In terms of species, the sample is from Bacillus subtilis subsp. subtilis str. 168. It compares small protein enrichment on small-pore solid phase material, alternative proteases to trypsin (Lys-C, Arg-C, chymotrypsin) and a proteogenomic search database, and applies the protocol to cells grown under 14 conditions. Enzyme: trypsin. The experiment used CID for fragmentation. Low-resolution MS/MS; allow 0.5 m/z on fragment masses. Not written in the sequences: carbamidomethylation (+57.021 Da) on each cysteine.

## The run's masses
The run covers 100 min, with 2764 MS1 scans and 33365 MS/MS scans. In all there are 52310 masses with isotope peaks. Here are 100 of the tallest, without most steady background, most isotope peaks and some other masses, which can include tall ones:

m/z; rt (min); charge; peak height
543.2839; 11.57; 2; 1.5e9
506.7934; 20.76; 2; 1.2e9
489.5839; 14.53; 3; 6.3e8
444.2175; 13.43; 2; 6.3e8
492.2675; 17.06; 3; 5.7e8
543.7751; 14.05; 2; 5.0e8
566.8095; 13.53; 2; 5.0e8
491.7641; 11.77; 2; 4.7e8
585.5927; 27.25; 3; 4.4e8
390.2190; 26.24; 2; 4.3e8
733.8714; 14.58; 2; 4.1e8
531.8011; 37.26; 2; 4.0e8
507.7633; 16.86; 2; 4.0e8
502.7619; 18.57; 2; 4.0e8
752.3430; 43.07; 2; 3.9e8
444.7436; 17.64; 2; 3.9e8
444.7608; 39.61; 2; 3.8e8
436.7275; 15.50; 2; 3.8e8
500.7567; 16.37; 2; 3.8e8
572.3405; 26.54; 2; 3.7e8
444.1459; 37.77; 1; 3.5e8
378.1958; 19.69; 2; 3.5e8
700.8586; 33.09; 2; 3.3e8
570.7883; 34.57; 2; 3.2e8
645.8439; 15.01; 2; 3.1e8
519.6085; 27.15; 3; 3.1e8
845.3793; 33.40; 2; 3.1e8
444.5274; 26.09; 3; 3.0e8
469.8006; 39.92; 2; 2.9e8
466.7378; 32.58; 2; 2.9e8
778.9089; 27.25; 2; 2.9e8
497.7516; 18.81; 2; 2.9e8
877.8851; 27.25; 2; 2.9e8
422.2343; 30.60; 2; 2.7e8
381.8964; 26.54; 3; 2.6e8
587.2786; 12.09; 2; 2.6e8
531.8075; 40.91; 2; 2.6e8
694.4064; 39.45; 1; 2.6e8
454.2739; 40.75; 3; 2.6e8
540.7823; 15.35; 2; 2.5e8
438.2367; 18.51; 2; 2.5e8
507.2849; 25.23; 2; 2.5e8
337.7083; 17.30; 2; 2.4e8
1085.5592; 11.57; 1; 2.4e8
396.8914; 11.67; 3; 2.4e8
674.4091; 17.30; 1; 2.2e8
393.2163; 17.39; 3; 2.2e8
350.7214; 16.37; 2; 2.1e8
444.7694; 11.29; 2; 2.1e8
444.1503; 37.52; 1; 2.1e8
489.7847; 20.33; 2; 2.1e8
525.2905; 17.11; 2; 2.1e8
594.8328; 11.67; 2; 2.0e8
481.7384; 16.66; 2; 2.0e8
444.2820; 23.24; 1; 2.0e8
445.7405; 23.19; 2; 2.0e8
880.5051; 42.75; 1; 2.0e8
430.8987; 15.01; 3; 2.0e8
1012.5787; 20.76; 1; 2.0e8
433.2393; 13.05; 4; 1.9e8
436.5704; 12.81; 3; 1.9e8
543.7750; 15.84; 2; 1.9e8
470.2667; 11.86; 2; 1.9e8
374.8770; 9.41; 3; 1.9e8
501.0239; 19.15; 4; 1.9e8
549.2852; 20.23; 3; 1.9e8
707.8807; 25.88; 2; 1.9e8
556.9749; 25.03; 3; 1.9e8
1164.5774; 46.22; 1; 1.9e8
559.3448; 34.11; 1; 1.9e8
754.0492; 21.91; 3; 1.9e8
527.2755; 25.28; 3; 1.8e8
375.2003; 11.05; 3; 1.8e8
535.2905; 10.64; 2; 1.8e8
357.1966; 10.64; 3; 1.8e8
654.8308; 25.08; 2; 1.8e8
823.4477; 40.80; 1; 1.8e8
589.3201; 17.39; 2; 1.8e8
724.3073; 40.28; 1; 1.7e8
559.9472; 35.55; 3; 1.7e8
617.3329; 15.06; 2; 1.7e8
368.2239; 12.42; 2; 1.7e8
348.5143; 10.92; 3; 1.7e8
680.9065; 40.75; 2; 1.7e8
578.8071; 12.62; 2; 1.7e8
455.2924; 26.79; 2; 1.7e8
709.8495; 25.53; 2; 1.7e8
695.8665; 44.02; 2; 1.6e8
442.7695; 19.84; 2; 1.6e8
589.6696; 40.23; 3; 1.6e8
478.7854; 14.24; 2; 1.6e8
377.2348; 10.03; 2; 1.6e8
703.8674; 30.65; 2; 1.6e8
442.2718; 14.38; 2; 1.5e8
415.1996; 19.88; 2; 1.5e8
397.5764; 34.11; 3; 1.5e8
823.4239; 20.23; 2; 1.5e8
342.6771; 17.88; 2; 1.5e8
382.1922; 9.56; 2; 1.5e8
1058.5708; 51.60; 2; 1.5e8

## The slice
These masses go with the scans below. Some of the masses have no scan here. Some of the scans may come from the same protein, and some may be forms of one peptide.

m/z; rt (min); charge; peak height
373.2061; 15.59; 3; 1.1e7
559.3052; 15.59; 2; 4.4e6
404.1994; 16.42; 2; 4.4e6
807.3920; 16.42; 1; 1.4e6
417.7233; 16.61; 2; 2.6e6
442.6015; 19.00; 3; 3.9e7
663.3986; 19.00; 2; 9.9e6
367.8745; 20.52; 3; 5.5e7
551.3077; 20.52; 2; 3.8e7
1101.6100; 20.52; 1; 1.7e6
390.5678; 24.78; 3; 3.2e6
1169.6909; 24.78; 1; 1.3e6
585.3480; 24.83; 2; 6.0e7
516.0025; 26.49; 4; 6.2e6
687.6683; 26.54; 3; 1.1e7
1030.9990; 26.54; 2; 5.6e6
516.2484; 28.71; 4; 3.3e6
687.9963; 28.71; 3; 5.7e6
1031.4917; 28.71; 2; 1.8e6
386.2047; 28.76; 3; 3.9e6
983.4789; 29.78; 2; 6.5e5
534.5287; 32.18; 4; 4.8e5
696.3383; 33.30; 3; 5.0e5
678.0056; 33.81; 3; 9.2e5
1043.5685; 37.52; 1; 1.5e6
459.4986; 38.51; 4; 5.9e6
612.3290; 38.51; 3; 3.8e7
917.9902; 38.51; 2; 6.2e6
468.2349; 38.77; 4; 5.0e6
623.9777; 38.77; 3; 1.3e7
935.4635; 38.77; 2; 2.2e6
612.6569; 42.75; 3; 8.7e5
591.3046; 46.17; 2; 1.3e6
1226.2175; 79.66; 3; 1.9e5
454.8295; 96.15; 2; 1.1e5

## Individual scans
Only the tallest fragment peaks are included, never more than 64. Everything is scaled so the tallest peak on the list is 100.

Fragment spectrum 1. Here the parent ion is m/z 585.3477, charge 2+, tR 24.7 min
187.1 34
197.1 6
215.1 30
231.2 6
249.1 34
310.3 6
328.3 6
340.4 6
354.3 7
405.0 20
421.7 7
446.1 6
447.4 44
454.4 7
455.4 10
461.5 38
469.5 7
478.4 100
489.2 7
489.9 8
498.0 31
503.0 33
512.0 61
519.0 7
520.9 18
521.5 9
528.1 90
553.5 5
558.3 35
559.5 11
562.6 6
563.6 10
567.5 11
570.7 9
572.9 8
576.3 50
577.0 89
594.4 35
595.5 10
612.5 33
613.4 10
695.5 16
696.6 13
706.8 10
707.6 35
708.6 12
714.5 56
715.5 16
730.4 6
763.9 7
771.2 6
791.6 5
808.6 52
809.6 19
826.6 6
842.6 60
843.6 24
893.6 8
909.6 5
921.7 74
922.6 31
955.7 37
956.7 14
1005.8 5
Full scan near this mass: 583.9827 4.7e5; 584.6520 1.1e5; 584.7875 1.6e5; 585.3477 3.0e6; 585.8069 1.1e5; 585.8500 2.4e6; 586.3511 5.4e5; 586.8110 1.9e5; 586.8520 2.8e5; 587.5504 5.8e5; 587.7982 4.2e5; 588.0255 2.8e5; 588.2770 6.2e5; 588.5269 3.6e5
Call: DVLKRPVITE - almost certain
From: Large ribosomal subunit protein uL23 (rplW, P42924)
Ion assignments: a2 = 187.1, b2-18 = 197.1, b2 = 215.1, y2-18 = 231.2, y2 = 249.1, b3-18 = 310.3, b3 = 328.3, b7^2 = 405.0, y4 or b8^2 = 461.5, y8^2 = 478.4, b9^2 = 512.0, y9^2 = 528.1, y5 = 558.3, prec-18^2 = 576.3, b5-18 = 594.4, b5 = 612.5, b5 M+1 = 613.4, y6 = 714.5, y6 M+1 = 715.5, b7-17 = 791.6, b7 = 808.6, b7 M+1 = 809.6, y7 = 842.6, y7 M+1 = 843.6, a8 = 893.6, b8 = 921.7, b8 M+1 = 922.6, y8 = 955.7, y8 M+1 = 956.7, b9-17 = 1005.8

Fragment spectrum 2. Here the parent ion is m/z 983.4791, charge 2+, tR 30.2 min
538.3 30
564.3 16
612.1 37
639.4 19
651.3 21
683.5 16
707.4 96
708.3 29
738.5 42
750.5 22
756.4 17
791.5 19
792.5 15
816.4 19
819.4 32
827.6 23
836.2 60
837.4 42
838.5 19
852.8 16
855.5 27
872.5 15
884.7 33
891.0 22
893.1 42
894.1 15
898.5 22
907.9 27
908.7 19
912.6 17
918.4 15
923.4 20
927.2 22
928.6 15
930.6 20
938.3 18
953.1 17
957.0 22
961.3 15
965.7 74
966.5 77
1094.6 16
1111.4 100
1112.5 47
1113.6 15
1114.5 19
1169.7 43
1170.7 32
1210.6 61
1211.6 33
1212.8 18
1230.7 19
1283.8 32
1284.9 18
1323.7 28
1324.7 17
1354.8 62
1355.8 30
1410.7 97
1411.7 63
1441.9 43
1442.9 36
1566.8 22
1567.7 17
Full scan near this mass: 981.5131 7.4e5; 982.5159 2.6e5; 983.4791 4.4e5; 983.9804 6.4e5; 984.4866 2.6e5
Call: IGASAGVSIVKGENASGGDNY - almost certain
From: Deoxyribose-phosphate aldolase (deoC, P39121)
Ion assignments: b7-18 = 538.3, y7 = 683.5, b9-18 = 738.5, b9 = 756.4, y17^2 = 819.4, b19^2 = 836.2, b10 = 855.5, b20^2 = 893.1, y19^2 = 898.5, y20^2 = 927.2, b11-18 = 965.7, y11 = 1111.4, y11 M+1 = 1112.5, b13 = 1169.7, b13 M+1 = 1170.7, y12 = 1210.6, y12 M+1 = 1211.6, b14 = 1283.8, b14 M+1 = 1284.9, y13 = 1323.7, y13 M+1 = 1324.7, b15 = 1354.8, b15 M+1 = 1355.8, y14 = 1410.7, y14 M+1 = 1411.7, b16 = 1441.9, b16 M+1 = 1442.9, y16 = 1566.8, y16 M+1 = 1567.7

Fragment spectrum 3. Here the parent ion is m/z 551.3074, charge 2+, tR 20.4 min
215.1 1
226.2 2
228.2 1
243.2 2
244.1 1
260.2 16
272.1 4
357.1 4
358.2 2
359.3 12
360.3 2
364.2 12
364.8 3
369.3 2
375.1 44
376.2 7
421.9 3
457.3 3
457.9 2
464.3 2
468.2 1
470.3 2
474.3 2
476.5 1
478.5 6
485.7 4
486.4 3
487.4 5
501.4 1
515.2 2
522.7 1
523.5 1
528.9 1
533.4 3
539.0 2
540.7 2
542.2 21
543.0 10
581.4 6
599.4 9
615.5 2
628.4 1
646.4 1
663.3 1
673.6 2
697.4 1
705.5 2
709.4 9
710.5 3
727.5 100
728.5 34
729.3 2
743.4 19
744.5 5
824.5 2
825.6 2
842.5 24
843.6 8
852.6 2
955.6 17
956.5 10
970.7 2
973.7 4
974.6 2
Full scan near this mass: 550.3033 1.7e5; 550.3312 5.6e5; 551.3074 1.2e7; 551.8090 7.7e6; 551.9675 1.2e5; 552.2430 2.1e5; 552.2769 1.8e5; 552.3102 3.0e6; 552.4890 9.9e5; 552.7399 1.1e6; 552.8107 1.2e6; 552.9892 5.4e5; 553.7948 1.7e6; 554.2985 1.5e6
Call: MKDPRDVLK - almost certain
From: Large ribosomal subunit protein uL23 (rplW, P42924)
Ion assignments: b2 or y2 = 260.2, b3-18 = 357.1, y3 = 359.3, y3 M+1 = 360.3, y6^2 = 364.2, b3 = 375.1, b3 M+1 = 376.2, y4-17 = 457.3, y8^2 = 485.7, prec-18^2 = 542.2, y6-18 = 709.4, y6 = 727.5, y6 M+1 = 728.5, b6 = 743.4, b6 M+1 = 744.5, y7 = 842.5, y7 M+1 = 843.6, b8 = 955.6, b8 M+1 = 956.5

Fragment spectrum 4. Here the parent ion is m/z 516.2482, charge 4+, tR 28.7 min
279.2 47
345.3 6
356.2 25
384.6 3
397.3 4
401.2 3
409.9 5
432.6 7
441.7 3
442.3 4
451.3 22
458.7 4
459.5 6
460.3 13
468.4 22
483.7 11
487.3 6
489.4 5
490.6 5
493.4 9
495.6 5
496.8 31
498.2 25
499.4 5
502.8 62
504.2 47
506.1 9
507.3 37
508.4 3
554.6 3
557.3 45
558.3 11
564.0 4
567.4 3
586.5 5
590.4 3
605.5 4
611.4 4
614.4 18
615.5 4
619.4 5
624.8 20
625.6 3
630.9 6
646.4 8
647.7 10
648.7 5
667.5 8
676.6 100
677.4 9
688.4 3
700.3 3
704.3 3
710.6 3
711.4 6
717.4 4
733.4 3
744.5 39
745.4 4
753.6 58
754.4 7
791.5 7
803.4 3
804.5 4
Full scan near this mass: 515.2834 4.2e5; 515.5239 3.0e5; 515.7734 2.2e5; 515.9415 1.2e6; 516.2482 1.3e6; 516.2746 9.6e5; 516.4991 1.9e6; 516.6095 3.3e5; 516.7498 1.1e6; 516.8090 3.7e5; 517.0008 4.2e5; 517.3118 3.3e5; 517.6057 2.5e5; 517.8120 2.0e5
Call: TADSHLGHVFNDGPGPN(+0.98)GLR - almost certain
From: Peptide methionine sulfoxide reductase MsrB (msrB, P54155)
Ion assignments: y5^2 = 279.2, y3 = 345.3, y7^2 or b10^3 = 356.2, y4 = 460.3, b14^3 = 483.7, b15^3 = 502.8, y5 = 557.3, y5 M+1 = 558.3, y6 = 614.4, y6 M+1 = 615.5, b12^2 = 647.7, b13^2 = 676.6, y7 = 711.4, b15-18^2 = 744.5, b15^2 = 753.6

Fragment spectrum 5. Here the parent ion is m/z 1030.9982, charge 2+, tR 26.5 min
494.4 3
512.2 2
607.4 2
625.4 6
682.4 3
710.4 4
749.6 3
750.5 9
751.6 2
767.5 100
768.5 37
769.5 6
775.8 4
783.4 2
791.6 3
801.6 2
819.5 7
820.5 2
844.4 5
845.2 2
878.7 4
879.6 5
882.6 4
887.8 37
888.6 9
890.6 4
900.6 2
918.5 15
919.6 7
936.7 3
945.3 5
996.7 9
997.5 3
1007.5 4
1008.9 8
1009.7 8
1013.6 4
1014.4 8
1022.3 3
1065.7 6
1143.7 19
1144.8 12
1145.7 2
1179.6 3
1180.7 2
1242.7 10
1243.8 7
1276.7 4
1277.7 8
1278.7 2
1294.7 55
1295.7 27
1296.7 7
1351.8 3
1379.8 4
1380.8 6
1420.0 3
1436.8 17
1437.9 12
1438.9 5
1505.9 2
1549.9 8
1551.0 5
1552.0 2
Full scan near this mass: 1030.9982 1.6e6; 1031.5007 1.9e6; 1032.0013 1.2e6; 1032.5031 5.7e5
Call: TADSHLGHVFNDGPGPNGLR - almost certain
From: Peptide methionine sulfoxide reductase MsrB (msrB, P54155)
Ion assignments: b5-18 = 494.4, b6-18 = 607.4, b6 = 625.4, b7 = 682.4, y7 = 710.4, y8-18 = 749.6, y8-17 = 750.5, y8-17 M+1 = 751.6, y8 = 767.5, y8 M+1 = 768.5, a8 = 791.6, b8-18 = 801.6, b8 = 819.5, b8 M+1 = 820.5, y9 = 882.6, y17^2 or b18^2 = 887.8, a9 = 890.6, b9-18 = 900.6, b9 = 918.5, b9 M+1 = 919.6, y10 = 996.7, y10 M+1 = 997.5, prec-18^2 = 1022.3, b10 = 1065.7, y11 = 1143.7, y11 M+1 = 1144.8, b11 = 1179.6, b11 M+1 = 1180.7, y12 = 1242.7, y12 M+1 = 1243.8, b12-18 = 1276.7, b12-17 = 1277.7, b12-17 M+1 = 1278.7, b12 = 1294.7, b12 M+1 = 1295.7, b13 = 1351.8, y13 = 1379.8, y14 = 1436.8, y14 M+1 = 1437.9, b15 = 1505.9, y15 = 1549.9, y15 M+1 = 1551.0

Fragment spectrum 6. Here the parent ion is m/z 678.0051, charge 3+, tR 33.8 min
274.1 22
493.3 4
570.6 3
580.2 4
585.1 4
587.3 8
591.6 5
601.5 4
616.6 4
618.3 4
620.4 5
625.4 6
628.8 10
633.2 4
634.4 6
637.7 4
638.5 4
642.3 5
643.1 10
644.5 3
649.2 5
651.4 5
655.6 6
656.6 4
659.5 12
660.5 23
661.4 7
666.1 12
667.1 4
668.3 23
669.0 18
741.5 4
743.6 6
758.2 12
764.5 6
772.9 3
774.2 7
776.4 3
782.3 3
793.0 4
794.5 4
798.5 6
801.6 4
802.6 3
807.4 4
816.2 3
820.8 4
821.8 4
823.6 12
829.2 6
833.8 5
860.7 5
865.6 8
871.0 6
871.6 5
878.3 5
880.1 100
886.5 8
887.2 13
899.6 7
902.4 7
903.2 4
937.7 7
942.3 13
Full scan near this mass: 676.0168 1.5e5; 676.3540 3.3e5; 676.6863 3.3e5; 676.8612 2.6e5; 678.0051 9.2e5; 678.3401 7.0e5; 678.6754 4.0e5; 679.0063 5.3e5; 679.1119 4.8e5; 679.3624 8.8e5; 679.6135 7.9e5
Call: SADLMTEKKYTFEVDVR - almost certain
From: Large ribosomal subunit protein uL23 (rplW, P42924)
Ion assignments: y2 or b3 = 274.1, y14^3 or b15^3 = 587.3, y10^2 = 643.1, y12^2 = 758.2, y6 = 764.5, y13^2 = 823.6, y7 = 865.6, y14^2 or b15^2 = 880.1

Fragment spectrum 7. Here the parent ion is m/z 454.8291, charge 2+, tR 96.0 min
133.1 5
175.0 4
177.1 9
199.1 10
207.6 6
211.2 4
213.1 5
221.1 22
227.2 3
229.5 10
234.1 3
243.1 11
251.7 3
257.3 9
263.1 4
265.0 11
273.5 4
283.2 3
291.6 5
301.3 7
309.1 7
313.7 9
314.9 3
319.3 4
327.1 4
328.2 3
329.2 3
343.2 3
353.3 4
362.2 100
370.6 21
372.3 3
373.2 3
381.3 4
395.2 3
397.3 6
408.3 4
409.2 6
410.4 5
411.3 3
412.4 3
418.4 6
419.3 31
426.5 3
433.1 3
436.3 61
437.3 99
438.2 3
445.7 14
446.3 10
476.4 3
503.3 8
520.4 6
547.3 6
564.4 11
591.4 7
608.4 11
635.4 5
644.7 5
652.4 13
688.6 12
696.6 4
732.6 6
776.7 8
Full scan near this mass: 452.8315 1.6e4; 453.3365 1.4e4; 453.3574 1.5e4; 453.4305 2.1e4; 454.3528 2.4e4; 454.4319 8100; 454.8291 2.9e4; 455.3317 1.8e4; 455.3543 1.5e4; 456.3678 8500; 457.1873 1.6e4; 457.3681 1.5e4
Call: unassigned

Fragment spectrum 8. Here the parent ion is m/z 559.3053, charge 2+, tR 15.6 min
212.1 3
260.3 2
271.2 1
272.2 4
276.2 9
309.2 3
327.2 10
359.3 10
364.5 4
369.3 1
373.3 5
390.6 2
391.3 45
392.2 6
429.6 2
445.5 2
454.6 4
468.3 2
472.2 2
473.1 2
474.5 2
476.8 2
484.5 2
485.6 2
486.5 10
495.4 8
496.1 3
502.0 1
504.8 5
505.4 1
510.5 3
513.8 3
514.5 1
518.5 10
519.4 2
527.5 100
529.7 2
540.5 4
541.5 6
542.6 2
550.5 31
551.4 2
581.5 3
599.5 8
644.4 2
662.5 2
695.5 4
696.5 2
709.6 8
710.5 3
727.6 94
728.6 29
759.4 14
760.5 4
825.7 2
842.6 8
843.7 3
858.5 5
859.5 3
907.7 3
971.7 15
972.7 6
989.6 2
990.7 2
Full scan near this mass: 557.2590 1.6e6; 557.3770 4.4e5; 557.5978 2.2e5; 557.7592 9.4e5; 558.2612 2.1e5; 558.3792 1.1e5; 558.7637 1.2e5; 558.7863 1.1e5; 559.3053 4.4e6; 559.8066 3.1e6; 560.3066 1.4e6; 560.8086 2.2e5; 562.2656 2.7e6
Against scan 3, this peptide measures about 16.00 Da heavier. Recurring here: scan 3's y3, y6, y6^2 and y7. Shifted by that mass: scan 3's b3 to 391.3, b6 to 759.4, b8 to 971.7.
Call: M(+15.99)KDPRDVLK - almost certain
From: Large ribosomal subunit protein uL23 (rplW, P42924)
Ion assignments: y2 = 260.3, b2 = 276.2, y3 = 359.3, y6^2 = 364.5, b3-18 = 373.3, b3 = 391.3, b3 M+1 = 392.2, y4 = 474.5, prec-18^2 = 550.5, b5 = 644.4, y6-18 = 709.6, y6 = 727.6, y6 M+1 = 728.6, b6 = 759.4, b6 M+1 = 760.5, y7 = 842.6, y7 M+1 = 843.7, b7 = 858.5, b7 M+1 = 859.5, b8 = 971.7, b8 M+1 = 972.7

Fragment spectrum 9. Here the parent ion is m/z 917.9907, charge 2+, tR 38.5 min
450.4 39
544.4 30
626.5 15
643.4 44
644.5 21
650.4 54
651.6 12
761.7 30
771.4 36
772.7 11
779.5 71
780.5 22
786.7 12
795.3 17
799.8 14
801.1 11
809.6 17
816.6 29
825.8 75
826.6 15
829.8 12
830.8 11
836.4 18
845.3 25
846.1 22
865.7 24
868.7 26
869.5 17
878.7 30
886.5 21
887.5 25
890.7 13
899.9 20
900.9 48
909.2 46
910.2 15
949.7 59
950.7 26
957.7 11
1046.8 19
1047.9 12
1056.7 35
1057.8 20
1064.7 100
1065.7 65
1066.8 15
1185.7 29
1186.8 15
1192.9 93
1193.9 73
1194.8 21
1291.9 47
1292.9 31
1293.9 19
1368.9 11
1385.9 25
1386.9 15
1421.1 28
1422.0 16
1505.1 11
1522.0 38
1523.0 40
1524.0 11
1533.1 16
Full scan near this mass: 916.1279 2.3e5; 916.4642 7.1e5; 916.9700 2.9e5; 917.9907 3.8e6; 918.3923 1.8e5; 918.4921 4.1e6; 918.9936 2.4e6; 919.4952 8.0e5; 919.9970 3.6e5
Call: ANKTEVKDAVESIFGVK - almost certain
From: Large ribosomal subunit protein uL23 (rplW, P42924)
Ion assignments: y4 = 450.4, b5 = 544.4, b6-17 = 626.5, b6 = 643.4, b6 M+1 = 644.5, y6 = 650.4, y6 M+1 = 651.6, y14^2 = 761.7, b7 = 771.4, y7 = 779.5, y7 M+1 = 780.5, y15^2 = 825.8, b16^2 = 845.3, b8-18 = 868.7, y8 = 878.7, b8 = 886.5, prec-18^2 = 909.2, y9 = 949.7, y9 M+1 = 950.7, b9 = 957.7, y10-18 = 1046.8, y10-18 M+1 = 1047.9, b10 = 1056.7, b10 M+1 = 1057.8, y10 = 1064.7, y10 M+1 = 1065.7, b11 = 1185.7, b11 M+1 = 1186.8, y11 = 1192.9, y11 M+1 = 1193.9, y12 = 1291.9, y12 M+1 = 1292.9, b13-17 = 1368.9, b13 = 1385.9, b13 M+1 = 1386.9, y13 = 1421.1, y13 M+1 = 1422.0, y14 = 1522.0, y14 M+1 = 1523.0

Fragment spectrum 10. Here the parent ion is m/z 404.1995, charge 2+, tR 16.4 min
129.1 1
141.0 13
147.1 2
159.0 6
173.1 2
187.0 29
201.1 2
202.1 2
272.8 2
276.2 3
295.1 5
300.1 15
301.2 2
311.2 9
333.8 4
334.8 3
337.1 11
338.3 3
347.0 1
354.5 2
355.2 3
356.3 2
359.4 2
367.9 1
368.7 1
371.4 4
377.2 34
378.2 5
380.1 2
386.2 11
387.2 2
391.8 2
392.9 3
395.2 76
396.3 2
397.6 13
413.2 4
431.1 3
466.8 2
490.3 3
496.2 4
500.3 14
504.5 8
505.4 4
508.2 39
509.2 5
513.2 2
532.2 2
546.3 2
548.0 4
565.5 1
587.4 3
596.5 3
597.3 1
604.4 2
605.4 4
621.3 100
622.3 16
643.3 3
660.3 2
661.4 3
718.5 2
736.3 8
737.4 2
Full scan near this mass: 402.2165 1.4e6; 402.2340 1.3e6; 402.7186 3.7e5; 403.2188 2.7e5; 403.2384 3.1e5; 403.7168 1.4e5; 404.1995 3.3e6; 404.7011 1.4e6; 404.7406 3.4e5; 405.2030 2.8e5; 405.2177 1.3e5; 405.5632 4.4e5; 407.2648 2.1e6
Call: ADLMTEK - almost certain
From: Large ribosomal subunit protein uL23 (rplW, P42924)
Ion assignments: y1 = 147.1, a2 = 159.0, b2 = 187.0, y2 = 276.2, b3 = 300.1, y5^2 = 311.2, y3 = 377.2, y3 M+1 = 378.2, prec-18^2 = 395.2, b4-18 = 413.2, b4 = 431.1, y4-18 = 490.3, y4 = 508.2, y4 M+1 = 509.2, b5 = 532.2, y5 = 621.3, y5 M+1 = 622.3, b6-18 = 643.3, b6 = 661.4, y6 = 736.3, y6 M+1 = 737.4

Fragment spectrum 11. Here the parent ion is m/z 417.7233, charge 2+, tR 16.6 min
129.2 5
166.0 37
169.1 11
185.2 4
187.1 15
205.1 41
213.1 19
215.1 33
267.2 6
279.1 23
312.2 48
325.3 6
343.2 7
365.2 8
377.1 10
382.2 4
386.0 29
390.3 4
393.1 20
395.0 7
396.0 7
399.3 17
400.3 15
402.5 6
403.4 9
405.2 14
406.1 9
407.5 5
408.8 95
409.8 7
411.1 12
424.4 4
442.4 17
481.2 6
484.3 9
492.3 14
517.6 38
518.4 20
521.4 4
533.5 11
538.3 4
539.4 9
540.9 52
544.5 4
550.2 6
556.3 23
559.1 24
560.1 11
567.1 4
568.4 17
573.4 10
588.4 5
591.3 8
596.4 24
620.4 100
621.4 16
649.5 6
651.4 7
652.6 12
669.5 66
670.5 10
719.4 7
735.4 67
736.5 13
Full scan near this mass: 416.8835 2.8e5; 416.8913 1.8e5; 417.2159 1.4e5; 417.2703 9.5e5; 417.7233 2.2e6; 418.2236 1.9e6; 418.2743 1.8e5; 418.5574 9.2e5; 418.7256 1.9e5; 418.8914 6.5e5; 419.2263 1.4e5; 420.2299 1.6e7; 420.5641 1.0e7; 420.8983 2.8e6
Call: VDKVNIM(+15.99) - almost certain
From: Large ribosomal subunit protein uL23 (rplW, P42924)
Ion assignments: y1 = 166.0, a2 = 187.1, b2 = 215.1, y2 = 279.1, b3-18 = 325.3, b3 = 343.2, y3 = 393.1, prec-18^2 = 408.8, b4-18 = 424.4, b4 = 442.4, y4 = 492.3, b5-18 = 538.3, b5 = 556.3, y5 = 620.4, y5 M+1 = 621.4, b6-18 = 651.4, b6 = 669.5, b6 M+1 = 670.5, y6 = 735.4, y6 M+1 = 736.5

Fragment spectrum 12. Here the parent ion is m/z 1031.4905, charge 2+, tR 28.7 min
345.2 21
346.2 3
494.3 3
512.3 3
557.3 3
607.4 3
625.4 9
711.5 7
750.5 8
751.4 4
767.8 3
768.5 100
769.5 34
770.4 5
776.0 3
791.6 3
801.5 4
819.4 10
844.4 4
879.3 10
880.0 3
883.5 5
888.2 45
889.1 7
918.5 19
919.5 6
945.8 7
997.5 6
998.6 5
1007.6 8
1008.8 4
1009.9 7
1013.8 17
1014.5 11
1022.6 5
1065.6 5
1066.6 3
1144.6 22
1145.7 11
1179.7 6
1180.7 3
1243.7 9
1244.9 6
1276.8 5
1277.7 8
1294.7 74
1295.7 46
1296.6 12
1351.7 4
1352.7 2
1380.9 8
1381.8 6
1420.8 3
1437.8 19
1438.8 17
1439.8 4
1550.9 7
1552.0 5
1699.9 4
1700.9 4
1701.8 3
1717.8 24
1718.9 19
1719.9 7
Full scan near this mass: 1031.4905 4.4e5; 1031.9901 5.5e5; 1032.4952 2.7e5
The same neutral mass as scan 4, at another charge and at about the same time. Recurring here: scan 4's y3, y5 and y7.
Call: TADSHLGHVFNDGPGPN(+0.98)GLR - almost certain
From: Peptide methionine sulfoxide reductase MsrB (msrB, P54155)
Ion assignments: y3 = 345.2, b5-18 = 494.3, b5 = 512.3, y5 = 557.3, b6-18 = 607.4, b6 = 625.4, y7 = 711.5, y8-18 = 750.5, y8 = 768.5, y8 M+1 = 769.5, y15^2 = 776.0, a8 = 791.6, b8-18 = 801.5, b8 = 819.4, y16^2 = 844.4, y9 = 883.5, y17^2 or b18^2 = 888.2, b9 = 918.5, b9 M+1 = 919.5, y10 = 997.5, y10 M+1 = 998.6, prec-18^2 = 1022.6, b10 = 1065.6, b10 M+1 = 1066.6, y11 = 1144.6, y11 M+1 = 1145.7, b11 = 1179.7, b11 M+1 = 1180.7, y12 = 1243.7, y12 M+1 = 1244.9, b12-18 = 1276.8, b12-17 = 1277.7, b12 = 1294.7, b12 M+1 = 1295.7, b13 = 1351.7, b13 M+1 = 1352.7, y13 = 1380.9, y13 M+1 = 1381.8, y14 = 1437.8, y14 M+1 = 1438.8, y15 = 1550.9, y15 M+1 = 1552.0, b17-18 = 1699.9, b17 = 1717.8, b17 M+1 = 1718.9

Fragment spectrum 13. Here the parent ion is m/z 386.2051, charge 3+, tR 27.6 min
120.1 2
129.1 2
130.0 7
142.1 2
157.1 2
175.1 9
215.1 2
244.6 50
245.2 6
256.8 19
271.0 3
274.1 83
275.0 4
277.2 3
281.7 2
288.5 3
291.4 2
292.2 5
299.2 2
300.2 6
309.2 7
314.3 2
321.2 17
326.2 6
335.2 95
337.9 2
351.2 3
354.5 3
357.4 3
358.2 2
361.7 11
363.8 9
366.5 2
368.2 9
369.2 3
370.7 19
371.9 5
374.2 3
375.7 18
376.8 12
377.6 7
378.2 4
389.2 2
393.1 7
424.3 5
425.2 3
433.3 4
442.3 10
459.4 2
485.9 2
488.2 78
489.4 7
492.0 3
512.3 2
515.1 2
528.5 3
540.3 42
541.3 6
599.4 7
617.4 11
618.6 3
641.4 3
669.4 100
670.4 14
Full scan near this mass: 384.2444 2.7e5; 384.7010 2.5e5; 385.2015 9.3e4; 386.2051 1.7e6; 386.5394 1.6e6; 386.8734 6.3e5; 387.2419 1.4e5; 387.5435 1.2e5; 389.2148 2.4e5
Call: KYTFEVDVR - almost certain
From: Large ribosomal subunit protein uL23 (rplW, P42924)
Ion assignments: imm(F) = 120.1, y1-18 = 157.1, y1 = 175.1, y4^2 = 244.6, y2 = 274.1, b2 = 292.2, y5^2 = 309.2, b5^2 = 335.2, b6-18^2 = 375.7, y3 = 389.2, b3 = 393.1, b7^2 = 442.3, y4 = 488.2, y4 M+1 = 489.4, b4 = 540.3, b4 M+1 = 541.3, y5 = 617.4, y5 M+1 = 618.6, b5 = 669.4, b5 M+1 = 670.4

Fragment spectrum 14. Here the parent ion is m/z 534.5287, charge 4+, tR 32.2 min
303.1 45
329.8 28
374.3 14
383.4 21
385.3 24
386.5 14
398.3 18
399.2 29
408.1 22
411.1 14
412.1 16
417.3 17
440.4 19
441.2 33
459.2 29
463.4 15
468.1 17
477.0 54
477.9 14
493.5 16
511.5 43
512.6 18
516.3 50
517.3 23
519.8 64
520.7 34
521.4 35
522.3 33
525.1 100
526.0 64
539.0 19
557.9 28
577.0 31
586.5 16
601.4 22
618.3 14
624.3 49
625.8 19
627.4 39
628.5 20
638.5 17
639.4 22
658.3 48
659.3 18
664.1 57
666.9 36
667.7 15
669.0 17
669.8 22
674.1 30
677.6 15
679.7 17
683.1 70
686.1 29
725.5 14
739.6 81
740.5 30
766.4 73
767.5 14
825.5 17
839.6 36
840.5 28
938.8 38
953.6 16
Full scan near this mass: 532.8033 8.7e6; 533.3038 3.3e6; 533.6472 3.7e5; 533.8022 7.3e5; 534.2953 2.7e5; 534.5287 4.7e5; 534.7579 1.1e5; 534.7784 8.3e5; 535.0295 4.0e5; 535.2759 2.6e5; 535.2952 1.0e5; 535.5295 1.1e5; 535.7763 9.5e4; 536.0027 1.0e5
Call: HKLKEEGYESYLHLFNK - almost certain
From: Peptide methionine sulfoxide reductase MsrB (msrB, P54155)
Ion assignments: b6^2 = 383.4, y3 = 408.1, b8^2 or b12^3 = 493.5, y8^2 = 511.5, y4 = 521.4, b9^2 = 557.9, b14^3 = 577.0, b10^2 = 601.4, y15^3 = 624.3, y5 = 658.3, y5 M+1 = 659.3, b16^3 = 664.1, y16^3 = 666.9, b11^2 = 683.1, y11^2 = 686.1, b12^2 = 739.6

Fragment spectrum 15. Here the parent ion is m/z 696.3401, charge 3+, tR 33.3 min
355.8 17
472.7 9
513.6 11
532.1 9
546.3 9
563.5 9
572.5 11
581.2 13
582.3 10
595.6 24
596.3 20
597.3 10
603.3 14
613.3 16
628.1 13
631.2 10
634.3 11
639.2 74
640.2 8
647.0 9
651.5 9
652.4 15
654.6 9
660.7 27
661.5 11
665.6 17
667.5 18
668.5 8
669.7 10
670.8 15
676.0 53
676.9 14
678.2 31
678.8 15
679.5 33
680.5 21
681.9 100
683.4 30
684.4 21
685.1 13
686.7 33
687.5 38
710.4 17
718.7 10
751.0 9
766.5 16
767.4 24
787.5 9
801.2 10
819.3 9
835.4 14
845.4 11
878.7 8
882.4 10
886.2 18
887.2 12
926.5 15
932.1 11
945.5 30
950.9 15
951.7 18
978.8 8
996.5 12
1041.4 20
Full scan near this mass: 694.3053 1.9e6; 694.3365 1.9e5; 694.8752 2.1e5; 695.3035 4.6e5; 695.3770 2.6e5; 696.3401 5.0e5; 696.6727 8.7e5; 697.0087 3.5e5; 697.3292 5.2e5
Relative to scan 5, this peptide measures about 26.02 Da heavier. Recurring here: scan 5's y7, y8, y9 and y10. Shifted by that mass: that scan's b6 to 651.5, b8 to 845.4.
Call: (+26.02)-TADSHLGHVFNDGPGPNGLR - more likely than not
From: Peptide methionine sulfoxide reductase MsrB (msrB, P54155), if the peptide is right
Ion assignments: b10^2 = 546.3, y11^2 = 572.5, b11^2 = 603.3, y6 = 613.3, b6 = 651.5, b12^2 = 660.7, y7 = 710.4, b15^2 or y15-18^2 = 766.5, y8 = 767.4, b8 = 845.4, y9 = 882.4, y10 = 996.5

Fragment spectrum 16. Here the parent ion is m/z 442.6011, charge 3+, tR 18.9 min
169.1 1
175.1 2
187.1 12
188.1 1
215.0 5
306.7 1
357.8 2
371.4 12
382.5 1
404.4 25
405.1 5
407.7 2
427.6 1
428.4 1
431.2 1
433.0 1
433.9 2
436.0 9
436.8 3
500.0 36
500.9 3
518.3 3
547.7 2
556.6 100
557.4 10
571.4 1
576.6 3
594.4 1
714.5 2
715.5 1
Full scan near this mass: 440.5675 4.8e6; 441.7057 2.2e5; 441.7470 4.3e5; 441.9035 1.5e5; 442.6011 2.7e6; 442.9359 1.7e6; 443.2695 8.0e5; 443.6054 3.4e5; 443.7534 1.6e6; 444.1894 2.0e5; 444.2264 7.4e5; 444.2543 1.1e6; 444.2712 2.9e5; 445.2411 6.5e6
Against scan 1, this peptide measures about 156.10 Da heavier. Recurring here: scan 1's b2. Moved by the same mass, divided by the ion's charge: scan 1's y5 to 714.5 (y6 here), y8^2 to 556.6 (y9^2 here).
Call: DVLKRPVITER - almost certain
From: Large ribosomal subunit protein uL23 (rplW, P42924)
Ion assignments: a2 = 187.1, b2 = 215.0, y6^2 = 357.8, y9^3 = 371.4, y10^3 = 404.4, y7^2 = 436.0, y8^2 = 500.0, y4 = 518.3, y9^2 = 556.6, b10^2 = 576.6, y6 = 714.5

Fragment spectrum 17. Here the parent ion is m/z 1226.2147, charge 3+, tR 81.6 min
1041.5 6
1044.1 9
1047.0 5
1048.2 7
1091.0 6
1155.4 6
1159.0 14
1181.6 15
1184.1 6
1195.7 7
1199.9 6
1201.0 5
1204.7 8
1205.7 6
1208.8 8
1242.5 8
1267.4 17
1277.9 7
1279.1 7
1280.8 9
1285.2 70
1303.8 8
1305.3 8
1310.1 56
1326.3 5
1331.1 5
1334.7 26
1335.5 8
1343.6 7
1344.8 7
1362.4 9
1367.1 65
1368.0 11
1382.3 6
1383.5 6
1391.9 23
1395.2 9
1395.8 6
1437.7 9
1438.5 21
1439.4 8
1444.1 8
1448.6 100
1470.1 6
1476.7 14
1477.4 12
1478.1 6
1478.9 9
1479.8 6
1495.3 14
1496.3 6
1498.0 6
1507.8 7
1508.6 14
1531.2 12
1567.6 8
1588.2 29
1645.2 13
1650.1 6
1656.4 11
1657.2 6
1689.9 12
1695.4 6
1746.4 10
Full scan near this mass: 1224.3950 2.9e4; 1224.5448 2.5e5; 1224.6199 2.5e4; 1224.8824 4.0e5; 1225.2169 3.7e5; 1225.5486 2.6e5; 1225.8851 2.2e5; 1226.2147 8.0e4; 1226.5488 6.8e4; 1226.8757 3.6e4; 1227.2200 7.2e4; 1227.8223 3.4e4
Call: unknown

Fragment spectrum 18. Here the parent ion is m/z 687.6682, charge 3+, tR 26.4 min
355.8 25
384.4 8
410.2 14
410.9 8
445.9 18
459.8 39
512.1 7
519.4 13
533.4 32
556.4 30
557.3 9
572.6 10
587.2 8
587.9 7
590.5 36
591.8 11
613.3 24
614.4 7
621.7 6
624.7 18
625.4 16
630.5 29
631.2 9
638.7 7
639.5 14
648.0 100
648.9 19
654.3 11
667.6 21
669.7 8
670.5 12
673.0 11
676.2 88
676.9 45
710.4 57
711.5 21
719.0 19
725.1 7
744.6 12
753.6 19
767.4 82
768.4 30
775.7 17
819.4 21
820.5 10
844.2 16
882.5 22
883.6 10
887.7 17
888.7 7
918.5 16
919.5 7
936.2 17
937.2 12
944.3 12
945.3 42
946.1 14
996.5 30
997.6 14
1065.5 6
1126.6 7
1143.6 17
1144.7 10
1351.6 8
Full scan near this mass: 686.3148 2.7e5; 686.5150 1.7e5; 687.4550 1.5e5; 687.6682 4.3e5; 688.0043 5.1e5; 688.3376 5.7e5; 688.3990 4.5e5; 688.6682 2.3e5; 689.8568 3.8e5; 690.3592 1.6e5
The same neutral mass as scan 5, in a different charge state and at about the same time. The peaks in common include that scan's b9, b10, b13, y7, y8, y9, y10 and y11.
Call: TADSHLGHVFNDGPGPNGLR - almost certain
From: Peptide methionine sulfoxide reductase MsrB (msrB, P54155)
Ion assignments: y8^2 = 384.4, b8^2 = 410.2, b9^2 = 459.8, b10^2 = 533.4, y5 = 556.4, y5 M+1 = 557.3, y11^2 = 572.6, b11^2 = 590.5, y6 = 613.3, y6 M+1 = 614.4, y12^2 = 621.7, b6 = 625.4, y18^3 = 630.5, b12-18^2 = 638.7, b12^2 = 648.0, y19^3 or a7 = 654.3, b13^2 = 676.2, y7 = 710.4, y7 M+1 = 711.5, y14^2 = 719.0, b14^2 = 725.1, b15-18^2 = 744.6, b15^2 = 753.6, y8 = 767.4, y8 M+1 = 768.4, y15^2 = 775.7, b8 = 819.4, b8 M+1 = 820.5, y16^2 = 844.2, y9 = 882.5, y9 M+1 = 883.6, y17^2 or b18^2 = 887.7, b9 = 918.5, b9 M+1 = 919.5, b19^2 = 944.3, y18^2 = 945.3, y10 = 996.5, y10 M+1 = 997.6, b10 = 1065.5, y11-17 = 1126.6, y11 = 1143.6, y11 M+1 = 1144.7, b13 = 1351.6

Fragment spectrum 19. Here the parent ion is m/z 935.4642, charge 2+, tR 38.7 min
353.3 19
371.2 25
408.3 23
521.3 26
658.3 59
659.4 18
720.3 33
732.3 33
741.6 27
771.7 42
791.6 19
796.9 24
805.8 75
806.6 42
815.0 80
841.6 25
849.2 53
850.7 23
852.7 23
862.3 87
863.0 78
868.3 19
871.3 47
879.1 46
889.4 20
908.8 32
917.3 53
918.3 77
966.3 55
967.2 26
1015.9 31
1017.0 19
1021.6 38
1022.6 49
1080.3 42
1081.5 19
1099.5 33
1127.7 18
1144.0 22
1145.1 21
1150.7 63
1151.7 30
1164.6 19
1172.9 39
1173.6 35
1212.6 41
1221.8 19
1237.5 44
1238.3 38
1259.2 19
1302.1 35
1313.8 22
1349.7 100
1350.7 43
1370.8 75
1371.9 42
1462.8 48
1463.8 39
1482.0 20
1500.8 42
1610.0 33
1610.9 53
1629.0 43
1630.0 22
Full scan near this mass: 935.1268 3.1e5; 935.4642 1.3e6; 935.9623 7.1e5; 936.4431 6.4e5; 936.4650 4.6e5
Relative to scan 14, the neutral mass is about 265.17 Da lighter. The peaks in common include that scan's y3, y4 and y5.
Call: LKEEGYESYLHLFNK - almost certain
From: Peptide methionine sulfoxide reductase MsrB (msrB, P54155)
Ion assignments: b3-18 = 353.3, b3 = 371.2, y3 = 408.3, y4 = 521.3, y5 = 658.3, y5 M+1 = 659.4, b6 = 720.3, y12-18^2 = 741.6, y6 = 771.7, y13^2 = 815.0, y14^2 = 879.1, y8 = 1021.6, b9 = 1099.5, y9 = 1150.7, y9 M+1 = 1151.7, b10 = 1212.6, y10 = 1313.8, b11 = 1349.7, b11 M+1 = 1350.7, y11 = 1370.8, y11 M+1 = 1371.9, b12 = 1462.8, b12 M+1 = 1463.8, b13 = 1610.0, y13 = 1629.0, y13 M+1 = 1630.0

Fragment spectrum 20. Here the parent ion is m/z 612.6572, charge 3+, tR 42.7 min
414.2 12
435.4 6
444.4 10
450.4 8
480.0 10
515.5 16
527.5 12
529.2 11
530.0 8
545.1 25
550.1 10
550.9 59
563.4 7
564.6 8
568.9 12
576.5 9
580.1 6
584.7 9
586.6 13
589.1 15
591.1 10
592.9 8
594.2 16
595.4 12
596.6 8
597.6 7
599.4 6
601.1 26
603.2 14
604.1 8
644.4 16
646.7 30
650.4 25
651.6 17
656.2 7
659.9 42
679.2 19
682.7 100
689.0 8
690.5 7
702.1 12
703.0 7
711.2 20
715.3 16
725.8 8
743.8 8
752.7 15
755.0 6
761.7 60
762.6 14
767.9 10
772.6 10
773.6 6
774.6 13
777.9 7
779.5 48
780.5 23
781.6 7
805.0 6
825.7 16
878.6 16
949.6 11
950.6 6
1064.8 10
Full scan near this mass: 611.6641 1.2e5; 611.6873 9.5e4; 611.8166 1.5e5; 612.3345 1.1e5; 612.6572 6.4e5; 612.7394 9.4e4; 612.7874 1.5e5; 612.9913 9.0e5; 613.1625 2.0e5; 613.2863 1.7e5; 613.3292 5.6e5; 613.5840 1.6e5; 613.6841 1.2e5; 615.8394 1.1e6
Against scan 9, this peptide measures about 0.98 Da heavier. The peaks in common include that scan's y4, y6, y7, y8, y9, y10, y14^2 and y15^2.
Call: AN(+0.98)KTEVKDAVESIFGVK - highly likely
From: Large ribosomal subunit protein uL23 (rplW, P42924)
Ion assignments: b8-18^2 = 435.4, b8^2 = 444.4, y4 = 450.4, b9^2 = 480.0, y15^3 = 550.9, y5 = 563.4, b11^2 = 594.2, b6 = 644.4, y12^2 = 646.7, y6 = 650.4, y13^2 = 711.2, y14^2 = 761.7, b7 = 772.6, b7 M+1 = 773.6, y7 = 779.5, y7 M+1 = 780.5, y15^2 = 825.7, y8 = 878.6, y9 = 949.6, y9 M+1 = 950.6, y10 = 1064.8

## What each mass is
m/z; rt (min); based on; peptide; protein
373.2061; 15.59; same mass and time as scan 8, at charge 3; M(+15.99)KDPRDVLK; rplW
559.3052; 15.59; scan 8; M(+15.99)KDPRDVLK; rplW
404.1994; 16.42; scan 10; ADLMTEK; rplW
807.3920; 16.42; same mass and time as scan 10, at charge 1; ADLMTEK; rplW
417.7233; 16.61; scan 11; VDKVNIM(+15.99); rplW
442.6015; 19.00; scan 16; DVLKRPVITER; rplW
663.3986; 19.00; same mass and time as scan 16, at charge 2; DVLKRPVITER; rplW
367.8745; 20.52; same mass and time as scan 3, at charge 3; MKDPRDVLK; rplW
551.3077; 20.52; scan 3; MKDPRDVLK; rplW
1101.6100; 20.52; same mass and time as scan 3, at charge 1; MKDPRDVLK; rplW
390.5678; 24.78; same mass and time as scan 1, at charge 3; DVLKRPVITE; rplW
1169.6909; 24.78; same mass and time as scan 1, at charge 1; DVLKRPVITE; rplW
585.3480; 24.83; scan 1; DVLKRPVITE; rplW
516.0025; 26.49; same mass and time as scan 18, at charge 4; TADSHLGHVFNDGPGPNGLR; msrB
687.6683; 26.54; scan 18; TADSHLGHVFNDGPGPNGLR; msrB
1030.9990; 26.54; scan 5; TADSHLGHVFNDGPGPNGLR; msrB
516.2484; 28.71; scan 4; TADSHLGHVFNDGPGPN(+0.98)GLR; msrB
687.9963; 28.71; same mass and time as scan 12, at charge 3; TADSHLGHVFNDGPGPN(+0.98)GLR; msrB
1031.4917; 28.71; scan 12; TADSHLGHVFNDGPGPN(+0.98)GLR; msrB
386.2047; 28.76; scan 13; KYTFEVDVR; rplW
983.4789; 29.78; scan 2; IGASAGVSIVKGENASGGDNY; deoC
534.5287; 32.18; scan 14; HKLKEEGYESYLHLFNK; msrB
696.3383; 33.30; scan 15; (+26.02)-TADSHLGHVFNDGPGPNGLR (uncertain); msrB, if the peptide is right
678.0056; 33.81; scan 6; SADLMTEKKYTFEVDVR; rplW
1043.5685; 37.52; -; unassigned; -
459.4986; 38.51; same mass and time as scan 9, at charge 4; ANKTEVKDAVESIFGVK; rplW
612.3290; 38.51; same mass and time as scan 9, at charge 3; ANKTEVKDAVESIFGVK; rplW
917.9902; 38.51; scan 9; ANKTEVKDAVESIFGVK; rplW
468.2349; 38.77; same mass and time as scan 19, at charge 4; LKEEGYESYLHLFNK; msrB
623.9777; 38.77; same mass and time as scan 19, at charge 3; LKEEGYESYLHLFNK; msrB
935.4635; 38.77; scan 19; LKEEGYESYLHLFNK; msrB
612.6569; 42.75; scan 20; AN(+0.98)KTEVKDAVESIFGVK; rplW
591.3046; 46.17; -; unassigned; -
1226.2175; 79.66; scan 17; unassigned; -
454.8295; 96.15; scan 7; unassigned; -

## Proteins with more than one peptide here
- Scans 1, 3, 6, 8, 9, 10, 11, 13, 16 and 20: 8 peptides of Large ribosomal subunit protein uL23 (rplW, P42924). These scans cover residues 1-57 of its 95 residues.
- Scans 4, 5, 12, 14, 18 and 19: 3 peptides of Peptide methionine sulfoxide reductase MsrB (msrB, P54155). These scans cover residues 94-113 and 127-143 of its 143 residues. Scan 15 may belong here too.